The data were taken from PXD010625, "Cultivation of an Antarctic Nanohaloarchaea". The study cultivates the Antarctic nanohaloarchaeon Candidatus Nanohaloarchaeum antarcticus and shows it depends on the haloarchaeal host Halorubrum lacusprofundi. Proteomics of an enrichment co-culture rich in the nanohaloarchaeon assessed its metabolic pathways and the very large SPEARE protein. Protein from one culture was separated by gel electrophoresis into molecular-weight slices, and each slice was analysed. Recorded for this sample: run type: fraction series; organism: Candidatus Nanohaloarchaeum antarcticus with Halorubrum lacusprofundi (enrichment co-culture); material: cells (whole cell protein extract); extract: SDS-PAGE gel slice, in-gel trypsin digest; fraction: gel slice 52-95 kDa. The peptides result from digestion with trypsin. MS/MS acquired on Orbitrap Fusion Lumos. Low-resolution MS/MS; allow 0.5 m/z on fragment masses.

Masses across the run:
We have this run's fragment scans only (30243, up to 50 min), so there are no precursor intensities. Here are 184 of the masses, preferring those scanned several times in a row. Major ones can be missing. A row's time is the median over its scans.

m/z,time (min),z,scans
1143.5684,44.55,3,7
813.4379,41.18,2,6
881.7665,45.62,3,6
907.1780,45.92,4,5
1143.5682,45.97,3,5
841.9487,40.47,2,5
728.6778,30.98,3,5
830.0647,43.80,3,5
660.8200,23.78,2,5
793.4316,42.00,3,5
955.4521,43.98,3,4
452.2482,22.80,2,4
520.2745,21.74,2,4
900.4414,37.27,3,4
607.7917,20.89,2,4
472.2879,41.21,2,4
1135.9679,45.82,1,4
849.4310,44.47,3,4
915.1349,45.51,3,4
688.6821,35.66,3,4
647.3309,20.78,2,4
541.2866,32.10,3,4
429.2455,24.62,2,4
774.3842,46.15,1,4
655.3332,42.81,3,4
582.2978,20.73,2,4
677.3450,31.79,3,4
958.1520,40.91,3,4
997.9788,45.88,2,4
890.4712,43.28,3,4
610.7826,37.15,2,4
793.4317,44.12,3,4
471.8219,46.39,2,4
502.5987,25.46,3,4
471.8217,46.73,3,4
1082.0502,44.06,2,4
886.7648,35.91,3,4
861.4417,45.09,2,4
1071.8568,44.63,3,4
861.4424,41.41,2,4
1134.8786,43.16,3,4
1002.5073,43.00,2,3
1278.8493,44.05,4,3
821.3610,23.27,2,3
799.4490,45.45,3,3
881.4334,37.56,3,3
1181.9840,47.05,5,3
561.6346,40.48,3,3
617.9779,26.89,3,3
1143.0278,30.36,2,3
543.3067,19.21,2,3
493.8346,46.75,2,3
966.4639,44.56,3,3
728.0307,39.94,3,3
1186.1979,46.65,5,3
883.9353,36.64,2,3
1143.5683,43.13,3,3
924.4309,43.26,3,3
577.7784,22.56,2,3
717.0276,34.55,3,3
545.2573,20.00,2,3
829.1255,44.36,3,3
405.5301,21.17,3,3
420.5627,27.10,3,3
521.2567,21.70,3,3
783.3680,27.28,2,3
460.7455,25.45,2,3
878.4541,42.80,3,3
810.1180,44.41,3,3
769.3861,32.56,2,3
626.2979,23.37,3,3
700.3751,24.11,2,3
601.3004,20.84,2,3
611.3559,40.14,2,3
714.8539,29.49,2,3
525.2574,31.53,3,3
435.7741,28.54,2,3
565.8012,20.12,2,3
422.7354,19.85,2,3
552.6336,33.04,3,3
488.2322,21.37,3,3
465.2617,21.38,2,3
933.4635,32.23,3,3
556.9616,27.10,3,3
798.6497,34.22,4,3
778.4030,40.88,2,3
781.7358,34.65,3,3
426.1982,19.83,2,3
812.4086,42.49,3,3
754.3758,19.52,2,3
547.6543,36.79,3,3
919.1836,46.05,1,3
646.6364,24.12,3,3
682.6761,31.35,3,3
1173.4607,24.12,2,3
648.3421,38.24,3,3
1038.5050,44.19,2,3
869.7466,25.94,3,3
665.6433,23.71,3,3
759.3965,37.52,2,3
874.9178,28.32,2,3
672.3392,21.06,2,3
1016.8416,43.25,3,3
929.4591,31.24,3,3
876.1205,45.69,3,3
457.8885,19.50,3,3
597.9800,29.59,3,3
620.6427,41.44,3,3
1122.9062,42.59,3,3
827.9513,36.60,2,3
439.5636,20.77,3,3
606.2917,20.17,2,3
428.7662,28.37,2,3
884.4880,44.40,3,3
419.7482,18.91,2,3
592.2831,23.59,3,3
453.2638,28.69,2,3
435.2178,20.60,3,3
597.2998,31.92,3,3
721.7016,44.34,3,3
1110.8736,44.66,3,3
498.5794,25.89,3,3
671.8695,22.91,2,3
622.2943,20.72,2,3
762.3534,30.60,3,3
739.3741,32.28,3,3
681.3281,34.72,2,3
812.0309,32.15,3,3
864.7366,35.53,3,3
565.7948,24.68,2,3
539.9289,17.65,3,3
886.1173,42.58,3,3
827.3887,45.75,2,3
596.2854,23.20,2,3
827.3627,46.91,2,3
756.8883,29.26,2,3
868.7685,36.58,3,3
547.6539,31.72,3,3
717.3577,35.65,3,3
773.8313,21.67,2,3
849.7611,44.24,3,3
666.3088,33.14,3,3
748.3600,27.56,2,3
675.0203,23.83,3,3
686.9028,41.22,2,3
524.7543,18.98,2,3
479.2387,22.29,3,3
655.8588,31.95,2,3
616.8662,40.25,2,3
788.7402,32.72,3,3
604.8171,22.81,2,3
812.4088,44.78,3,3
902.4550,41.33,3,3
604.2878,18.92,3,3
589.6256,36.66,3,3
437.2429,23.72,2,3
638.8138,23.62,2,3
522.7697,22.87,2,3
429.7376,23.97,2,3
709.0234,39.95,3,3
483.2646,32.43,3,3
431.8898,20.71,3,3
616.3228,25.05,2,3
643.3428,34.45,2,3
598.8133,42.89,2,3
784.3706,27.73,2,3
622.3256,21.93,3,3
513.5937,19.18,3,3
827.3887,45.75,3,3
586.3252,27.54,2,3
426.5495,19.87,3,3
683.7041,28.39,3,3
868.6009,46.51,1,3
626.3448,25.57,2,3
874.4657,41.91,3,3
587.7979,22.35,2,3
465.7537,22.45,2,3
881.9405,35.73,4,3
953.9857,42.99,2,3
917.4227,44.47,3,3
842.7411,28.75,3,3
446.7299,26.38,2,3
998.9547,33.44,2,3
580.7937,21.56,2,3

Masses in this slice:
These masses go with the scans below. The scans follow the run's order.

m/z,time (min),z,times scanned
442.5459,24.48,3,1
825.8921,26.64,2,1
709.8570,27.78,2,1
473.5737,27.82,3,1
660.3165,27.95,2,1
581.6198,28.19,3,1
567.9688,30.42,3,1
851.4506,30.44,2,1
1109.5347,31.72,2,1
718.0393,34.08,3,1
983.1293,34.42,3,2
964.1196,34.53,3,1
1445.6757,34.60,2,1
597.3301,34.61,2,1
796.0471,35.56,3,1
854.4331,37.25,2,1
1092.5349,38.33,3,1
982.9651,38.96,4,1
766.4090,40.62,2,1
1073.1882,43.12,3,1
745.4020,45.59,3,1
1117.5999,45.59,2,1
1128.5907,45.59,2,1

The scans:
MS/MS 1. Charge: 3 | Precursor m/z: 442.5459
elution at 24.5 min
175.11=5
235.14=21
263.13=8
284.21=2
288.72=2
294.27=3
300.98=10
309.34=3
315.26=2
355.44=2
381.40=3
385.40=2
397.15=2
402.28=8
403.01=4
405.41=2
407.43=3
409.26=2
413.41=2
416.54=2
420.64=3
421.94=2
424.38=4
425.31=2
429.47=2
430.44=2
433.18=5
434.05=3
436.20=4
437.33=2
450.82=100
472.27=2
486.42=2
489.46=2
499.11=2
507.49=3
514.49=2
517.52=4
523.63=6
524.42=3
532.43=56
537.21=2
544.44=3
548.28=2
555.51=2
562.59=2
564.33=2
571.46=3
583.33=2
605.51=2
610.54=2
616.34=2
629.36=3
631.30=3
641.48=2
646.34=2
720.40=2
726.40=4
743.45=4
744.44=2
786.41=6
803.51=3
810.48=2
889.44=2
Candidate peptides:
1. DFYPGEQSARR, probability 99%
Annotated peaks: {"y1": 175.11, "a2": 235.14, "b2": 263.13, "y8³⁺ or y5-NH3²⁺": 300.98, "y5²⁺": 309.34, "y3": 402.28, "y8²⁺": 450.82, "y9²⁺": 532.43, "y7-NH3": 786.41, "y7": 803.51}

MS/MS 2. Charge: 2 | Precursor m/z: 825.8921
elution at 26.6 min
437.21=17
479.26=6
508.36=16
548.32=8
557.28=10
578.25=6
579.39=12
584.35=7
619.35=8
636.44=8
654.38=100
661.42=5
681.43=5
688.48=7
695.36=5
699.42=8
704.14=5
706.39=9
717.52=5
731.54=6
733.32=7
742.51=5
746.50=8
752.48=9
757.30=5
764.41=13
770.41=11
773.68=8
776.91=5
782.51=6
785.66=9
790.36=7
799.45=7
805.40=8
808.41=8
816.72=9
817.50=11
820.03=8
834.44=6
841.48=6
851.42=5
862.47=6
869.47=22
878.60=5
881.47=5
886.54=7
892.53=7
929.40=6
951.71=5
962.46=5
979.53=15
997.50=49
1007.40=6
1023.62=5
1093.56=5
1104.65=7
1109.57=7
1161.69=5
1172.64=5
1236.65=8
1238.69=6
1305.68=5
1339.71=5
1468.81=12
Candidate peptides:
1. YKYEDAVQPPNQAAG, probability 99%
Annotated peaks: {"b3-H2O": 437.21, "y6": 557.28, "b4": 584.35, "y7": 654.38, "b5-H2O": 681.43, "b5": 699.42, "a6": 742.51, "b6-H2O": 752.48, "y8-H2O": 764.41, "b6": 770.41, "y8": 782.51, "prec-H2O²⁺": 816.72, "a7": 841.48, "b7-H2O": 851.42, "b7": 869.47, "y9": 881.47, "b8-H2O": 979.53, "b8": 997.50, "b11": 1305.68}

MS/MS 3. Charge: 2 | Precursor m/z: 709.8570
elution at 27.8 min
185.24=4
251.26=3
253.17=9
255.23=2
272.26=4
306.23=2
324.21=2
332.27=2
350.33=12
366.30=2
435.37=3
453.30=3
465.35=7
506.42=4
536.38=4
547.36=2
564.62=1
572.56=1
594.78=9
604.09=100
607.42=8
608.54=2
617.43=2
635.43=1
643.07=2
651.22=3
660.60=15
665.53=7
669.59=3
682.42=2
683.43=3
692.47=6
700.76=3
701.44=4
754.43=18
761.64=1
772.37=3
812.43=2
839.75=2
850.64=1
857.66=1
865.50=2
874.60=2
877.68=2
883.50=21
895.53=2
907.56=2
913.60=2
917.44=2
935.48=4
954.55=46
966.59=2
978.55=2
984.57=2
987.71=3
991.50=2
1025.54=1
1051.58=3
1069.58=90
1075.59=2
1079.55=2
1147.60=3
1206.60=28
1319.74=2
Candidate peptides:
1. VLHDAEFTAYPR, probability 99%
Annotated peaks: {"a2": 185.24, "y2-NH3": 255.23, "y2": 272.26, "b3-H2O": 332.27, "b3": 350.33, "y3": 435.37, "b4": 465.35, "y4": 506.42, "b5": 536.38, "y10-H2O²⁺": 594.78, "y10²⁺": 604.09, "y5": 607.42, "y5 iso1": 608.54, "y11²⁺": 660.60, "b6": 665.53, "y6": 754.43, "b7": 812.43, "y7": 883.50, "b8-H2O": 895.53, "y8": 954.55, "b9-H2O": 966.59, "b9": 984.57, "y9-H2O": 1051.58, "y9": 1069.58, "b10": 1147.60, "y10": 1206.60, "y11": 1319.74}

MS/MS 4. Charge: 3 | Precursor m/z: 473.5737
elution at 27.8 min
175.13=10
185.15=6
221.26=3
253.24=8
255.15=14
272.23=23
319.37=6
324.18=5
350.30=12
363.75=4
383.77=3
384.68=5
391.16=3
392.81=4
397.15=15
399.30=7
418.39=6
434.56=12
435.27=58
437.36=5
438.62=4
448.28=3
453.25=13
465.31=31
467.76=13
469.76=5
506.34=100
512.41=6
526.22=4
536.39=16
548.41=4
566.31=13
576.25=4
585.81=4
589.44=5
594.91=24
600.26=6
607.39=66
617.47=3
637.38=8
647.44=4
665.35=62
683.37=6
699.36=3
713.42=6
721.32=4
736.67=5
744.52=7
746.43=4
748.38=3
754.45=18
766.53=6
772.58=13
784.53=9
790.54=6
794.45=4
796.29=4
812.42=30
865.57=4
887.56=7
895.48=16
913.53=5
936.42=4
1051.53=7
Same neutral mass as scan 3, in a different charge state and at about the same time. Recurring here: that scan's b5, b6, b7, y2, y3, y4, y5 and y6.
Candidate peptides:
1. VLHDAEFTAYPR, probability 99%
Annotated peaks: {"y1": 175.13, "a2": 185.15, "y2-NH3": 255.15, "y2": 272.23, "b3": 350.30, "y3": 435.27, "a4": 437.36, "b4": 465.31, "prec-H2O³⁺": 467.76, "y4": 506.34, "b5": 536.39, "y5-H2O": 589.44, "y10-H2O²⁺": 594.91, "y5": 607.39, "b6": 665.35, "y6": 754.45, "b7-H2O": 794.45, "b7": 812.42, "b8-H2O": 895.48, "b8": 913.53, "y9-H2O": 1051.53}

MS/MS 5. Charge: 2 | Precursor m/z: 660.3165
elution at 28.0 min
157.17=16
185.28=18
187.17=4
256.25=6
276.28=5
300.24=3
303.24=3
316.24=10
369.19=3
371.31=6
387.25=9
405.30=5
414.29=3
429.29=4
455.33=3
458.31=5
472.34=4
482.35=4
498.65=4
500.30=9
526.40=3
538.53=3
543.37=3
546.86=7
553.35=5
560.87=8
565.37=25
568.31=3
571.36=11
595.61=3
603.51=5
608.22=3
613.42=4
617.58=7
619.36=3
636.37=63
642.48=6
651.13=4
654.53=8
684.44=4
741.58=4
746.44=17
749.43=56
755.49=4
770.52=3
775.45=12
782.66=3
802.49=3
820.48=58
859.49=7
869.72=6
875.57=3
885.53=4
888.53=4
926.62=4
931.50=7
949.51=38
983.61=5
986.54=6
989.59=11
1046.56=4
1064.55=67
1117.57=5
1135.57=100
Candidate peptides:
1. ALADEALAC[+57.0215]ETR, probability 99%
Annotated peaks: {"a2 or y1-H2O": 157.17, "b2": 185.28, "b3": 256.25, "y2": 276.28, "b4": 371.31, "y3-H2O": 387.25, "y3": 405.30, "a5": 472.34, "b5-H2O": 482.35, "b5": 500.30, "a6": 543.37, "b6-H2O": 553.35, "y4": 565.37, "y10²⁺": 568.31, "b6": 571.36, "y5-NH3": 619.36, "y5": 636.37, "b7": 684.44, "y6": 749.43, "b8": 755.49, "y7-H2O": 802.49, "y7": 820.48, "y8-H2O": 931.50, "y8": 949.51, "y9-H2O": 1046.56, "y9": 1064.55, "y10": 1135.57}

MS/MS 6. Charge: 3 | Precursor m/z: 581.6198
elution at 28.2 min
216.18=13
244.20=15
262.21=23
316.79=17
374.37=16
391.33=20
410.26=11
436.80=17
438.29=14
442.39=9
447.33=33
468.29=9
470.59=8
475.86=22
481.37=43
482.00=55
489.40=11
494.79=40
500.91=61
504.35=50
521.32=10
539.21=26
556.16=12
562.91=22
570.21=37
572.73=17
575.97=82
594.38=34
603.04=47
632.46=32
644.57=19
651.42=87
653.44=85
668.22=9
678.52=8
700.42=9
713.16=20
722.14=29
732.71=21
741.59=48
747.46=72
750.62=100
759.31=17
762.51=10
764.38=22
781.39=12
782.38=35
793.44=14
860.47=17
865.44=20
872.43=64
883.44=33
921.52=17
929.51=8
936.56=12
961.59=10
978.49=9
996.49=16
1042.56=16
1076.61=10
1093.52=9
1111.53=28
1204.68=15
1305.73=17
Candidate peptides:
1. GWGHTGADTLDKLESR, probability 99%
Annotated peaks: {"a2": 216.18, "b2": 244.20, "y2": 262.21, "y5²⁺": 316.79, "y6²⁺": 374.37, "y3": 391.33, "a4": 410.26, "b4": 438.29, "b9²⁺": 442.39, "y8²⁺": 481.37, "y14³⁺": 500.91, "y4": 504.35, "b5-H2O": 521.32, "b5 or y9²⁺": 539.21, "b11²⁺": 556.16, "y15³⁺": 562.91, "prec-H2O³⁺": 575.97, "y11²⁺": 603.04, "y5": 632.46, "y12-H2O²⁺": 644.57, "y12²⁺": 653.44, "y13²⁺": 722.14, "b14²⁺": 741.59, "y6": 747.46, "y14²⁺": 750.62, "b8-H2O": 764.38, "b8": 782.38, "y7": 860.47, "b9-H2O": 865.44, "b9": 883.44, "y8": 961.59, "b10-H2O": 978.49, "b10": 996.49, "y9": 1076.61, "b11-H2O": 1093.52, "b11": 1111.53, "y11": 1204.68, "y12": 1305.73}

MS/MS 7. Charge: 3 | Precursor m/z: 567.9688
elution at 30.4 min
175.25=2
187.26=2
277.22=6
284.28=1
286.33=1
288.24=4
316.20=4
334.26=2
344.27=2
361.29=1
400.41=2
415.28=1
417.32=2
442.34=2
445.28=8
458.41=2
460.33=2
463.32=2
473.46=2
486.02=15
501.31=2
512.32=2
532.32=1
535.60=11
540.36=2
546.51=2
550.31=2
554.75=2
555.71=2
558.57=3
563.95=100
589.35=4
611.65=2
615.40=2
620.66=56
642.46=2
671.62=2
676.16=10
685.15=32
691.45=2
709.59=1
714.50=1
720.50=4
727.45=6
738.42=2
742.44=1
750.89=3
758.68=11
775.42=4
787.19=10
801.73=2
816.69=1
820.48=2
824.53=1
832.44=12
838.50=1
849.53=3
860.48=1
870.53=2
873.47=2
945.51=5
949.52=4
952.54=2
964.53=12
Candidate peptides:
1. EGFELGVSRPEVVQR, probability 99%
Annotated peaks: {"b4-H2O": 445.28, "y8²⁺": 486.02, "y4": 501.31, "y9²⁺": 535.60, "y10²⁺": 563.95, "b6-H2O": 615.40, "y11²⁺": 620.66, "y12-H2O²⁺": 676.16, "y12²⁺": 685.15, "y6": 727.45, "y13²⁺": 758.68, "y14²⁺": 787.19, "y8-H2O": 952.54}

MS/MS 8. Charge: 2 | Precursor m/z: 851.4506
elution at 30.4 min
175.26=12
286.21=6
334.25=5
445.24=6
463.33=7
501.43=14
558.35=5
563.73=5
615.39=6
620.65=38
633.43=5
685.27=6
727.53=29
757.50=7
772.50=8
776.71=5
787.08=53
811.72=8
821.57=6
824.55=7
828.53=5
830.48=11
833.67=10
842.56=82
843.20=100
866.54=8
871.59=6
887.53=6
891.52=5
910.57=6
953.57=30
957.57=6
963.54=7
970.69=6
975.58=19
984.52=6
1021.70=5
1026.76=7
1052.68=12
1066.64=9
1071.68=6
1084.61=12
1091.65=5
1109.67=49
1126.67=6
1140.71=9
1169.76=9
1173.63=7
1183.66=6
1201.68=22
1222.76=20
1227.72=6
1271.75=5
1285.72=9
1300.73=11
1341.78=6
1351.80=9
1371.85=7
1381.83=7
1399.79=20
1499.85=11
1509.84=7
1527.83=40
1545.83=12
Same neutral mass as scan 7, at another charge and at about the same time. The peaks in common include scan 7's y4, y6, y11²⁺ and y14²⁺.
Candidate peptides:
1. EGFELGVSRPEVVQR, probability 99%
Annotated peaks: {"y1": 175.26, "y2-NH3": 286.21, "b3": 334.25, "b4-H2O": 445.24, "b4": 463.33, "y4": 501.43, "b5-H2O": 558.35, "b6-H2O": 615.39, "y11²⁺": 620.65, "b6": 633.43, "y6": 727.53, "y14²⁺": 787.08, "prec-H2O²⁺": 842.56, "y7-NH3": 866.54, "y8-NH3": 953.57, "b9-H2O": 957.57, "y8": 970.69, "b9": 975.58, "y9-NH3": 1052.68, "y10-NH3": 1109.67, "y10": 1126.67, "a11": 1173.63, "b11-H2O": 1183.66, "b11": 1201.68, "y11-NH3": 1222.76, "b12": 1300.73, "y12-NH3": 1351.80, "a13": 1371.85, "b13-H2O": 1381.83, "b13": 1399.79, "a14": 1499.85, "b14-H2O": 1509.84, "b14": 1527.83}

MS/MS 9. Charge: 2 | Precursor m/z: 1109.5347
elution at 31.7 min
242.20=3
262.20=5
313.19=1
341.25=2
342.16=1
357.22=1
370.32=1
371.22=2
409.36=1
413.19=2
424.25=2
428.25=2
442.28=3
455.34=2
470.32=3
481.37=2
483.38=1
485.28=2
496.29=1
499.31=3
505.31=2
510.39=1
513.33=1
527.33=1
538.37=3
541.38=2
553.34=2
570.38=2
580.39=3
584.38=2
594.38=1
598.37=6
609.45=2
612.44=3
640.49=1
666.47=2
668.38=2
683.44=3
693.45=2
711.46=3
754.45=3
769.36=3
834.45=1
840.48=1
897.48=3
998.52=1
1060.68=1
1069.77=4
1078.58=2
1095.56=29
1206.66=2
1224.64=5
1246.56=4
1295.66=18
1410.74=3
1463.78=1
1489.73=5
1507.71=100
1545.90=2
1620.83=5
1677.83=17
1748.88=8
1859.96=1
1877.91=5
Candidate peptides:
1. AGIVEAGLPDAEPTGATYGADSR, probability 99%
Annotated peaks: {"b3": 242.20, "y2": 262.20, "b4": 341.25, "a5": 442.28, "b5": 470.32, "y5": 505.31, "b6": 541.38, "a7": 570.38, "b7-H2O": 580.39, "b7": 598.37, "y6": 668.38, "a8": 683.44, "b8-H2O": 693.45, "b8": 711.46, "y15²⁺": 754.45, "y7": 769.36, "y8": 840.48, "y9": 897.48, "y10": 998.52, "y11": 1095.56, "y12": 1224.64, "y13": 1295.66, "y14": 1410.74, "y15-H2O": 1489.73, "y15": 1507.71, "y16": 1620.83, "y17": 1677.83, "y18": 1748.88, "y19": 1877.91}

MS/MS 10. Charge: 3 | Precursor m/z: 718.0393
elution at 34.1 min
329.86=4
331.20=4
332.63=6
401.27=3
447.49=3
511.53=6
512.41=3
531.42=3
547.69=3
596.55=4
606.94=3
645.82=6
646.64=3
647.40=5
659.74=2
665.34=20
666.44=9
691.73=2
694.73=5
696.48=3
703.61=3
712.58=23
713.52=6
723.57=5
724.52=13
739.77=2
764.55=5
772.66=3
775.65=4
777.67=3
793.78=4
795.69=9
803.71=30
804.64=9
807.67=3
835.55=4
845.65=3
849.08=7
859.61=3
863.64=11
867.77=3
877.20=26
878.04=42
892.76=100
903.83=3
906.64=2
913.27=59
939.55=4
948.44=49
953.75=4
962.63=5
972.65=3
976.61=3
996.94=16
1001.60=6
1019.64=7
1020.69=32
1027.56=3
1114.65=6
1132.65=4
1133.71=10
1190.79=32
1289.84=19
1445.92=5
Candidate peptides:
1. C[+57.0215]PAAFC[+57.0215]GVVGIKPTYGLVSR, probability 99%
Annotated peaks: {"y5": 531.42, "y14²⁺": 723.57, "b7": 764.55, "y7": 795.69, "y15²⁺": 803.71, "b8": 863.64, "y16²⁺": 877.20, "y8": 892.76, "y18²⁺": 948.44, "b9": 962.63, "y19²⁺": 996.94, "b10-H2O": 1001.60, "b10": 1019.64, "y9": 1020.69, "b11-H2O": 1114.65, "b11": 1132.65, "y10": 1133.71, "y11": 1190.79, "y12": 1289.84, "y14": 1445.92}

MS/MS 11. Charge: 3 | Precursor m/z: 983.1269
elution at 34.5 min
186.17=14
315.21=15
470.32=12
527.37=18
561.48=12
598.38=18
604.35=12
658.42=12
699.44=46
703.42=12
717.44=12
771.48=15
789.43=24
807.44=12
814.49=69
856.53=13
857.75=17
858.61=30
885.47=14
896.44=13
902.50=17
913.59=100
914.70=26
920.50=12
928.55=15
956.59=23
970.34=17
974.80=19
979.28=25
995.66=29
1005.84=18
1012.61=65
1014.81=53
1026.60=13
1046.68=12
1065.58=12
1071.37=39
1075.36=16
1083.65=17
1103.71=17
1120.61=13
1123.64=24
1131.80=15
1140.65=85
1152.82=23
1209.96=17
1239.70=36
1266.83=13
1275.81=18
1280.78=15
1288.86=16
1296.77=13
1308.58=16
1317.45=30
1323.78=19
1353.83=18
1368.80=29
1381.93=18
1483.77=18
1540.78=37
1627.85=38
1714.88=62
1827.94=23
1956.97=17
Candidate peptides:
1. NAEGGTNYLAELSSGDEVQVVDTAGH[+57.0215]TR, probability 70%
Annotated peaks: {"b2": 186.17, "b3": 315.21, "y3": 470.32, "y4": 527.37, "y5": 598.38, "y6": 699.44, "b8-H2O": 789.43, "b8": 807.44, "y7": 814.49, "b9-H2O": 902.50, "y8": 913.59, "b9": 920.50, "y18²⁺": 979.28, "y9-NH3": 995.66, "y9": 1012.61, "y19²⁺": 1014.81, "y20²⁺": 1071.37, "b11": 1120.61, "y10-NH3": 1123.64, "y10": 1140.65, "y21²⁺": 1152.82, "y22²⁺": 1209.96, "y11": 1239.70, "y24²⁺": 1288.86, "y25²⁺": 1317.45, "y12": 1368.80, "y26²⁺": 1381.93, "y13": 1483.77, "y14": 1540.78, "y15": 1627.85, "y16": 1714.88, "y17": 1827.94, "y18": 1956.97}

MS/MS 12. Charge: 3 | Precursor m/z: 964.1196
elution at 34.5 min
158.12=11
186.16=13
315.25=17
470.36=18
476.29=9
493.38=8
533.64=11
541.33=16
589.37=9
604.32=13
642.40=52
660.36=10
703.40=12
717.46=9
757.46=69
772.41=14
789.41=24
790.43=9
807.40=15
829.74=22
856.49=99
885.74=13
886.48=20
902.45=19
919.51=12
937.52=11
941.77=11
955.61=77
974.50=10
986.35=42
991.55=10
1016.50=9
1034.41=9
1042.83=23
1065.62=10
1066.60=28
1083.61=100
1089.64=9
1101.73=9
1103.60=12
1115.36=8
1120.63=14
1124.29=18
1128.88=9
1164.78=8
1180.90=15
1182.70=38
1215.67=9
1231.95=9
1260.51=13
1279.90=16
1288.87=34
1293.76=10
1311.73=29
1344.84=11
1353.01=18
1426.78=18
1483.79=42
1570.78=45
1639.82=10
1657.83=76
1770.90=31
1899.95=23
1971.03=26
Candidate peptides:
1. NAEGGTNYLAELSSGDEVQVVDTAGHTR, probability 99%
Annotated peaks: {"a2 or y1-NH3": 158.12, "b2": 186.16, "b3": 315.25, "y4": 470.36, "y5": 541.33, "y6": 642.40, "y7": 757.46, "b8-H2O": 789.41, "b8": 807.40, "y16²⁺": 829.74, "y8": 856.49, "b9-H2O": 902.45, "y9-H2O": 937.52, "y9": 955.61, "b10-NH3": 974.50, "y19²⁺": 986.35, "b10": 991.55, "y20²⁺": 1042.83, "y10-H2O": 1065.62, "y10-NH3": 1066.60, "y10": 1083.61, "b11-NH3": 1103.60, "y21-H2O²⁺": 1115.36, "b11": 1120.63, "y21²⁺": 1124.29, "y11-H2O": 1164.78, "y11": 1182.70, "b12-H2O": 1215.67, "y23²⁺": 1231.95, "y24²⁺": 1260.51, "y25-H2O²⁺": 1279.90, "y25²⁺": 1288.87, "y12-H2O": 1293.76, "y12": 1311.73, "y26²⁺": 1353.01, "y13": 1426.78, "y14": 1483.79, "y15": 1570.78, "y16-H2O": 1639.82, "y16": 1657.83, "y17": 1770.90, "y18": 1899.95, "y19": 1971.03}

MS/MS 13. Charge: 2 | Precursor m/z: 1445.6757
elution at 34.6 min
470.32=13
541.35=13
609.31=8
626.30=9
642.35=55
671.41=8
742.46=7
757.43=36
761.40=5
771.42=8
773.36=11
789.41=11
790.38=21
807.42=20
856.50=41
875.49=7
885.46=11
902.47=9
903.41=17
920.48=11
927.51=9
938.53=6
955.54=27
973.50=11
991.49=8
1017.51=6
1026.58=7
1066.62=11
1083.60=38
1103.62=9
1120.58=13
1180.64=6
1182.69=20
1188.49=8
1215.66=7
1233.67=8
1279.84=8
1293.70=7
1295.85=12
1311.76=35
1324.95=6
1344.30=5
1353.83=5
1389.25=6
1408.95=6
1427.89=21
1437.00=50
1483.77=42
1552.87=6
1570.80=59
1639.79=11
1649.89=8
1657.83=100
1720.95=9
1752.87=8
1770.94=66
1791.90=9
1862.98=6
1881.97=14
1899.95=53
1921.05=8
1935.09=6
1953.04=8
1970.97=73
Same neutral mass as scan 12, at another charge and at about the same time. The peaks in common include scan 12's y11, y12, y14, y15, y16, y17, y18 and y19.
Candidate peptides:
1. NAEGGTNYLAELSSGDEVQVVDTAGHTR, probability 99%
Annotated peaks: {"y4": 470.32, "y5": 541.35, "b7-H2O": 626.30, "y6": 642.35, "y14²⁺": 742.46, "y7": 757.43, "b8-H2O": 789.41, "b8-NH3": 790.38, "b8": 807.42, "y8": 856.50, "b9-H2O": 902.47, "b9-NH3": 903.41, "b9": 920.48, "y9-NH3": 938.53, "y9": 955.54, "b10-H2O": 973.50, "b10": 991.49, "y10-NH3": 1066.62, "y10": 1083.60, "b11-NH3": 1103.62, "b11": 1120.58, "y11": 1182.69, "b12-H2O": 1215.66, "b12": 1233.67, "y25-H2O²⁺": 1279.84, "y12-H2O": 1293.70, "y12": 1311.76, "y26-H2O²⁺": 1344.30, "prec-H2O²⁺": 1437.00, "y14": 1483.77, "y15-H2O": 1552.87, "y15": 1570.80, "y16-H2O": 1639.79, "y16": 1657.83, "y17-H2O": 1752.87, "y17": 1770.94, "y18-H2O": 1881.97, "y18": 1899.95, "y19-H2O": 1953.04, "y19": 1970.97}

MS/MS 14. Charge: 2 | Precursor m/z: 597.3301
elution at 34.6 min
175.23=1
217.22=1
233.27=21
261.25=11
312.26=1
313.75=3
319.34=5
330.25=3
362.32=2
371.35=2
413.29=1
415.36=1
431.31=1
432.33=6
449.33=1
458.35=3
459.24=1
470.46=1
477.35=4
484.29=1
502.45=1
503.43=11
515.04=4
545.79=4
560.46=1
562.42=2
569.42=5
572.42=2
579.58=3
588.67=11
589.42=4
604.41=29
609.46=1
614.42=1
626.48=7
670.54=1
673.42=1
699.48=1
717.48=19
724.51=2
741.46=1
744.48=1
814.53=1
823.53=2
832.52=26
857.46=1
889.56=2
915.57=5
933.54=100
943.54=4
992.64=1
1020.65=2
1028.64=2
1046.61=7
Candidate peptides:
1. FLTDLTAIGSR, probability 99%
Annotated peaks: {"y1": 175.23, "a2": 233.27, "b2": 261.25, "y3": 319.34, "b3": 362.32, "y4": 432.33, "y9-H2O²⁺": 458.35, "b4": 477.35, "y5": 503.43, "y10-H2O²⁺": 515.04, "prec-H2O²⁺": 588.67, "y6": 604.41, "y7": 717.48, "y8": 832.52, "y9-H2O": 915.57, "y9": 933.54, "y10": 1046.61}

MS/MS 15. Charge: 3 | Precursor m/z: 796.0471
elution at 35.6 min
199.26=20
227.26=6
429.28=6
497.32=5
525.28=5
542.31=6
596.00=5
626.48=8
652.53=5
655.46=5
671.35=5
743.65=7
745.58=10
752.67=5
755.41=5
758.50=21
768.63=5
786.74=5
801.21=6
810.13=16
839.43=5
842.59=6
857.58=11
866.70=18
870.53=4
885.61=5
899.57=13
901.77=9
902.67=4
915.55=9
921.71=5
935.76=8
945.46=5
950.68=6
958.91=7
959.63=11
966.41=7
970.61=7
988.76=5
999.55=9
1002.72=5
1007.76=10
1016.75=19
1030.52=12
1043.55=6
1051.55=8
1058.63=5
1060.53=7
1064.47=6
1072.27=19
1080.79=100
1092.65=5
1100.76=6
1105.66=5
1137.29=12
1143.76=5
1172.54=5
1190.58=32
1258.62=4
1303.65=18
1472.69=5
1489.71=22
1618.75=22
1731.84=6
Candidate peptides:
1. LIGADNAIEWIC[+57.0215]MGSEHRADK, probability 99%
Annotated peaks: {"a2": 199.26, "b2": 227.26, "b10²⁺": 542.31, "y5": 626.48, "y11²⁺": 652.53, "b7": 655.46, "y12²⁺": 745.58, "y6": 755.41, "y20³⁺": 758.50, "y13²⁺": 810.13, "y7": 842.59, "y14-H2O²⁺": 857.58, "y14²⁺": 866.70, "y8": 899.57, "y15²⁺": 901.77, "y16²⁺": 958.91, "y17-H2O²⁺": 1007.76, "y17²⁺": 1016.75, "y9": 1030.52, "y19-NH3²⁺": 1072.27, "y19²⁺": 1080.79, "y20²⁺": 1137.29, "y10-H2O": 1172.54, "y10": 1190.58, "y11": 1303.65, "y12-NH3": 1472.69, "y12": 1489.71, "y13": 1618.75, "y14": 1731.84}

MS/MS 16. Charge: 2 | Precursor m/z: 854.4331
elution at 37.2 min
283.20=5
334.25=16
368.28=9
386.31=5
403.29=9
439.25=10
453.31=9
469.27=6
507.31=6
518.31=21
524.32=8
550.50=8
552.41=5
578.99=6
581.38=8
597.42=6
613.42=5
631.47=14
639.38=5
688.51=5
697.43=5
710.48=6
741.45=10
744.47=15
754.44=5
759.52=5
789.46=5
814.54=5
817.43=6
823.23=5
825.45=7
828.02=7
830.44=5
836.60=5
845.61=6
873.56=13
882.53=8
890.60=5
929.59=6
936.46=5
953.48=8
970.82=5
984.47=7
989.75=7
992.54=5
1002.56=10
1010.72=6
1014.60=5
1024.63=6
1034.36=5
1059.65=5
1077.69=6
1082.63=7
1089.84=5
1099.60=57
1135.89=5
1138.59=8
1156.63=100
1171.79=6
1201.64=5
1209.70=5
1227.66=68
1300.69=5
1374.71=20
Candidate peptides: not identified

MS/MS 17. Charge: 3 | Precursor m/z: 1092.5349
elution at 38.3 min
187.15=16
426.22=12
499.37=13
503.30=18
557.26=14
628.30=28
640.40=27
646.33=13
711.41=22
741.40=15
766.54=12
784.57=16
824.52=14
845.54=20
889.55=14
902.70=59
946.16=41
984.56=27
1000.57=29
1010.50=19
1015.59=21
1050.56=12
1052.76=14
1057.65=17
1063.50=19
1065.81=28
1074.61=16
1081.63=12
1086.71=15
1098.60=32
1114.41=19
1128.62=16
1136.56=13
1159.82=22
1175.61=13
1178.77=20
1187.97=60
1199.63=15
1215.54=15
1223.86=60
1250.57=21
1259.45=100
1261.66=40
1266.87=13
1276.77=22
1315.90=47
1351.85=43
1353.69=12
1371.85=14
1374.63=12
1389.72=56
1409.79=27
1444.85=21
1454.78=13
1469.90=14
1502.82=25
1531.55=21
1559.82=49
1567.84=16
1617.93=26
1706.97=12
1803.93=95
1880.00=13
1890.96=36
Candidate peptides:
1. TLGDGMAIAAGGLQESPFGLQYNC[+57.0215]LAHNTIR, probability 99%
Annotated peaks: {"a2": 187.15, "b5-H2O": 426.22, "y4": 503.30, "b6-H2O": 557.26, "b7-H2O": 628.30, "y5": 640.40, "b7": 646.33, "y6": 711.41, "b8-H2O": 741.40, "y7": 824.52, "y15²⁺": 902.70, "y16²⁺": 946.16, "y8": 984.56, "y17²⁺": 1010.50, "b12": 1015.59, "y18²⁺": 1074.61, "prec-H2O³⁺": 1086.71, "y9": 1098.60, "b13": 1128.62, "y20²⁺": 1159.82, "y21²⁺": 1187.97, "y22²⁺": 1223.86, "y23²⁺": 1259.45, "y10": 1261.66, "y24²⁺": 1315.90, "y11": 1389.72, "b16-H2O": 1454.78, "y12": 1502.82, "y29²⁺": 1531.55, "y13": 1559.82, "y14": 1706.97, "y15": 1803.93, "y16": 1890.96}

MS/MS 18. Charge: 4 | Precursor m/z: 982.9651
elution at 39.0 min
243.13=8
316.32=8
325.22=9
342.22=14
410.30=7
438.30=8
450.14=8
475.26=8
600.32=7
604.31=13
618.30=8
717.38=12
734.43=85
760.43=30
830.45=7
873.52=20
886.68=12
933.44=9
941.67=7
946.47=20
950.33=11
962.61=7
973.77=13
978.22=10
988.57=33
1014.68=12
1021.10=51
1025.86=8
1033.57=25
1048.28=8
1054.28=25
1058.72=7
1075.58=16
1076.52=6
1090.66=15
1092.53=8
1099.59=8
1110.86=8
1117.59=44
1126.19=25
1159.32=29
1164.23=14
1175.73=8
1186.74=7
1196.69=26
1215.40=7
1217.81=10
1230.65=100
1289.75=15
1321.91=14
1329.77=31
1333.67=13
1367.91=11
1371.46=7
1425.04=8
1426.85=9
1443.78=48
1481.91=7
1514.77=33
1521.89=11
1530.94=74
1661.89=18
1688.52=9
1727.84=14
Candidate peptides:
1. QNVIVTDVPDDALDDFRDEPLLDHYSPDPSPFMR, probability 99%
Annotated peaks: {"b2": 243.13, "b3-NH3": 325.22, "b3": 342.22, "b4-NH3": 438.30, "y6-NH3": 717.38, "y6": 734.43, "y15²⁺": 886.68, "y8": 946.47, "y24³⁺": 950.33, "y25³⁺": 988.57, "y26³⁺": 1021.10, "y9": 1033.57, "y27³⁺": 1054.28, "y28³⁺ or b29-H2O³⁺": 1092.53, "y29³⁺": 1126.19, "b21-H2O²⁺": 1175.73, "b11 or y10": 1196.69, "y20²⁺": 1217.81, "b23-H2O²⁺": 1289.75, "y11": 1333.67, "y24²⁺": 1425.04, "y26-H2O²⁺": 1521.89, "y26²⁺": 1530.94, "y29²⁺": 1688.52}

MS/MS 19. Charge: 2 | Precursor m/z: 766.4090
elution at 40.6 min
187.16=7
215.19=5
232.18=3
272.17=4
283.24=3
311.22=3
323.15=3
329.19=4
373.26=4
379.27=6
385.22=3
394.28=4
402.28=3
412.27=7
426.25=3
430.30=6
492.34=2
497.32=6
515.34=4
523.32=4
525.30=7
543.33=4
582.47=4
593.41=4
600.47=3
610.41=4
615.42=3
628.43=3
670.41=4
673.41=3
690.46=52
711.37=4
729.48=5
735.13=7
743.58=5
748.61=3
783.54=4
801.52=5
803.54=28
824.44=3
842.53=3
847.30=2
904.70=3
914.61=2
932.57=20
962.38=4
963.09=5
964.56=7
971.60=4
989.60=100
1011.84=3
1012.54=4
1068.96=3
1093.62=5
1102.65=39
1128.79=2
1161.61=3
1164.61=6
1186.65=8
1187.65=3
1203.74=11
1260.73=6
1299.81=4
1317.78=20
Candidate peptides:
1. DVGGTLGELPTLFGR, probability 99%
Annotated peaks: {"a2": 187.16, "y2": 232.18, "b3": 272.17, "b4-H2O": 311.22, "b4": 329.19, "y3": 379.27, "b5-H2O": 412.27, "b5": 430.30, "y4": 492.34, "a6": 515.34, "b6-H2O": 525.30, "b6": 543.33, "y5": 593.41, "b7": 600.47, "y6-NH3": 673.41, "y6": 690.46, "b8-H2O": 711.37, "b8": 729.48, "y7": 803.54, "b9-H2O": 824.44, "b9": 842.53, "y8-H2O": 914.61, "y8": 932.57, "y9-H2O": 971.60, "y9": 989.60, "y10": 1102.65, "y11-NH3": 1186.65, "y11-NH3 iso1": 1187.65, "y11": 1203.74, "y12": 1260.73, "y13-H2O": 1299.81, "y13": 1317.78}

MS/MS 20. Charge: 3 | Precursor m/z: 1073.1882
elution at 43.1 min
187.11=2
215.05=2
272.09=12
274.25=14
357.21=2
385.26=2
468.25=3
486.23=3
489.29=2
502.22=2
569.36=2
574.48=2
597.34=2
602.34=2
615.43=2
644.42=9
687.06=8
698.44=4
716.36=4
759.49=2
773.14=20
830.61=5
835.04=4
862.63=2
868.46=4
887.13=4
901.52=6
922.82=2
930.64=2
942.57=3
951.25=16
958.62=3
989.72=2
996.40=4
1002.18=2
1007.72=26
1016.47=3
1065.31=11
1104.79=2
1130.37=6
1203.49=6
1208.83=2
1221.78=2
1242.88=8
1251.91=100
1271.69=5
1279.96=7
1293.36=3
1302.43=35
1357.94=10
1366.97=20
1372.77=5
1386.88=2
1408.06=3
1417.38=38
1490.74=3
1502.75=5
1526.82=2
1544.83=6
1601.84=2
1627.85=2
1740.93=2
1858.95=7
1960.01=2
Candidate peptides:
1. DVGLTETPFEDIGALDGDSLRDAADALADVR, probability 99%
Annotated peaks: {"a2": 187.11, "b2": 215.05, "b3": 272.09, "y2": 274.25, "a4": 357.21, "b4": 385.26, "b5-H2O": 468.25, "b5": 486.23, "b6-H2O": 597.34, "b6": 615.43, "y6": 644.42, "y13²⁺": 687.06, "b7-H2O": 698.44, "b7": 716.36, "y7": 759.49, "y15²⁺": 773.14, "y25³⁺": 868.46, "y17²⁺": 887.13, "y9": 901.52, "y19²⁺": 951.25, "y29³⁺": 1002.18, "y20²⁺": 1007.72, "y10": 1016.47, "y21²⁺": 1065.31, "y24²⁺": 1251.91, "y25-H2O²⁺": 1293.36, "y25²⁺": 1302.43, "y26-H2O²⁺": 1357.94, "y26²⁺": 1366.97, "y13": 1372.77, "y27²⁺": 1417.38, "y15-H2O": 1526.82, "y15": 1544.83}

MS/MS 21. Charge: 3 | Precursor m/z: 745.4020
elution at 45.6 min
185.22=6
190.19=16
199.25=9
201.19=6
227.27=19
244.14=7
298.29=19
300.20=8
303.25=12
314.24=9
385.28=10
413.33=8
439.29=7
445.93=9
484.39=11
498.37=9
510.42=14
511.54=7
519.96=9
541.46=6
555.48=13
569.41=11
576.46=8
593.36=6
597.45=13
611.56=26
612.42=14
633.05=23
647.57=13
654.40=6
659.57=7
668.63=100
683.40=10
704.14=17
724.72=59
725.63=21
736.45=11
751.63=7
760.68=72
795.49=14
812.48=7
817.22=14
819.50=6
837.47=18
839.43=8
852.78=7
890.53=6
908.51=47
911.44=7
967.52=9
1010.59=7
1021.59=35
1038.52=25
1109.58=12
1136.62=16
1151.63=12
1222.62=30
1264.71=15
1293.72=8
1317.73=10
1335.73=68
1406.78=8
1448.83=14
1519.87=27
Candidate peptides:
1. LLAPDPETAIDQALALAEVIGGG, probability 99%
Annotated peaks: {"y3": 190.19, "a2": 199.25, "b2": 227.27, "b3": 298.29, "y4": 303.25, "b5": 510.42, "b12²⁺": 633.05, "b13-H2O²⁺": 659.57, "b13²⁺": 668.63, "b14²⁺": 724.72, "b7": 736.45, "b15-H2O²⁺": 751.63, "b15²⁺": 760.68, "b16²⁺": 817.22, "b8-H2O": 819.50, "b8": 837.47, "b17²⁺": 852.78, "b9-H2O": 890.53, "b9": 908.51, "y19-H2O²⁺": 911.44, "b10": 1021.59, "b11": 1136.62, "b12": 1264.71, "b13-H2O": 1317.73, "b13": 1335.73, "b14": 1448.83, "b15": 1519.87}

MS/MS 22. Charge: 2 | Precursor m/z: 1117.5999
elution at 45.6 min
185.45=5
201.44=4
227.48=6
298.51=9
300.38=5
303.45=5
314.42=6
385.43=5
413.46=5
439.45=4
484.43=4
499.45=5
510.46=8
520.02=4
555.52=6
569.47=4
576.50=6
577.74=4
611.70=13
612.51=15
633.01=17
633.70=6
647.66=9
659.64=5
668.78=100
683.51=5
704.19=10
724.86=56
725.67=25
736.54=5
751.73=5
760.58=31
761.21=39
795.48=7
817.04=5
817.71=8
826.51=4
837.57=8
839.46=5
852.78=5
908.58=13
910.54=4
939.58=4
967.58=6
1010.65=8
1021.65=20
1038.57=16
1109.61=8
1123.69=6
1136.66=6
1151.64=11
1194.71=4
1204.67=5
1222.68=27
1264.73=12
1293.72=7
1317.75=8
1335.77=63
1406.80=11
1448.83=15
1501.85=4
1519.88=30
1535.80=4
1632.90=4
Same neutral mass as scan 21, in a different charge state and at about the same time. Recurring here: that scan's b9, b10, b11, b12, b13, b14, b15 and y4.
Candidate peptides:
1. LLAPDPETAIDQALALAEVIGGG, probability 99%
Annotated peaks: {"y4": 303.45, "b5": 510.46, "b7": 736.54, "b8": 837.57, "b9": 908.58, "b10": 1021.65, "b11": 1136.66, "b12": 1264.73, "b13-H2O": 1317.75, "b13": 1335.77, "b14": 1448.83, "b15-H2O": 1501.85, "b15": 1519.88, "b16": 1632.90}

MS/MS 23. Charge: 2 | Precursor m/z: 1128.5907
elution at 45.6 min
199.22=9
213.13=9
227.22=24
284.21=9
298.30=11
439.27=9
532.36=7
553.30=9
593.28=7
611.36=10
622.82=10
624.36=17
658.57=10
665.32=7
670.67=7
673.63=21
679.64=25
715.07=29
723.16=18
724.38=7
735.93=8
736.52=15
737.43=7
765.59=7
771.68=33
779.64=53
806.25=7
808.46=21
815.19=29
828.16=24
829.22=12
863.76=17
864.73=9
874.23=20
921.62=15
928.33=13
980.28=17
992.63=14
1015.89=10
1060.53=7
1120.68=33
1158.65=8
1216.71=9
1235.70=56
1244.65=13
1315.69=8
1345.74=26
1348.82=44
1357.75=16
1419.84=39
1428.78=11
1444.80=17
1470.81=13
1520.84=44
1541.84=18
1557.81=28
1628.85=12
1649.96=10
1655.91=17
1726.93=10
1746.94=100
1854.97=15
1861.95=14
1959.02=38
Relative to scan 21, this peptide measures about 21.98 Da heavier. The peaks in common include that scan's b2, b3 and b7.
Candidate peptides:
1. LLAPDPETAIDQALALAEVIGGG plus a sodium ion in place of a proton (+21.982 Da), site not determined, probability 90%
Annotated peaks: {"a2": 199.22, "b2": 227.22, "b3": 298.30, "y6": 553.30, "y7": 624.36, "b7": 736.52, "y8": 737.43, "y9": 808.46, "y10": 921.62, "y11": 992.63, "y12": 1120.68, "y13": 1235.70, "y14": 1348.82, "y15": 1419.84, "y16": 1520.84, "y17": 1649.96, "y18": 1746.94, "b18": 1854.97, "y19": 1861.95, "y20": 1959.02}

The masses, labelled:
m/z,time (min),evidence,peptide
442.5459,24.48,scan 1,DFYPGEQSARR
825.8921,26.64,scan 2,YKYEDAVQPPNQAAG
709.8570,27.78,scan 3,VLHDAEFTAYPR
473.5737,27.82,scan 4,VLHDAEFTAYPR
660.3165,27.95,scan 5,ALADEALAC[+57.0215]ETR
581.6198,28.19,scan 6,GWGHTGADTLDKLESR
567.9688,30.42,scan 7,EGFELGVSRPEVVQR
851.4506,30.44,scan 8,EGFELGVSRPEVVQR
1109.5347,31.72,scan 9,AGIVEAGLPDAEPTGATYGADSR
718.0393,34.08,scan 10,C[+57.0215]PAAFC[+57.0215]GVVGIKPTYGLVSR
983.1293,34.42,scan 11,NAEGGTNYLAELSSGDEVQVVDTAGH[+57.0215]TR (uncertain)
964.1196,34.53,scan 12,NAEGGTNYLAELSSGDEVQVVDTAGHTR
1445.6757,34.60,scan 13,NAEGGTNYLAELSSGDEVQVVDTAGHTR
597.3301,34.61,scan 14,FLTDLTAIGSR
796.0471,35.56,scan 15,LIGADNAIEWIC[+57.0215]MGSEHRADK
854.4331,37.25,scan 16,not assigned
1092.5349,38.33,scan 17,TLGDGMAIAAGGLQESPFGLQYNC[+57.0215]LAHNTIR
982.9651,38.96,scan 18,QNVIVTDVPDDALDDFRDEPLLDHYSPDPSPFMR
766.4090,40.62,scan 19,DVGGTLGELPTLFGR
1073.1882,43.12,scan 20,DVGLTETPFEDIGALDGDSLRDAADALADVR
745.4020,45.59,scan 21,LLAPDPETAIDQALALAEVIGGG
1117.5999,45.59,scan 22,LLAPDPETAIDQALALAEVIGGG
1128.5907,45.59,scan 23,"LLAPDPETAIDQALALAEVIGGG, carrying a sodium ion in place of a proton (+21.982 Da) at an undetermined site"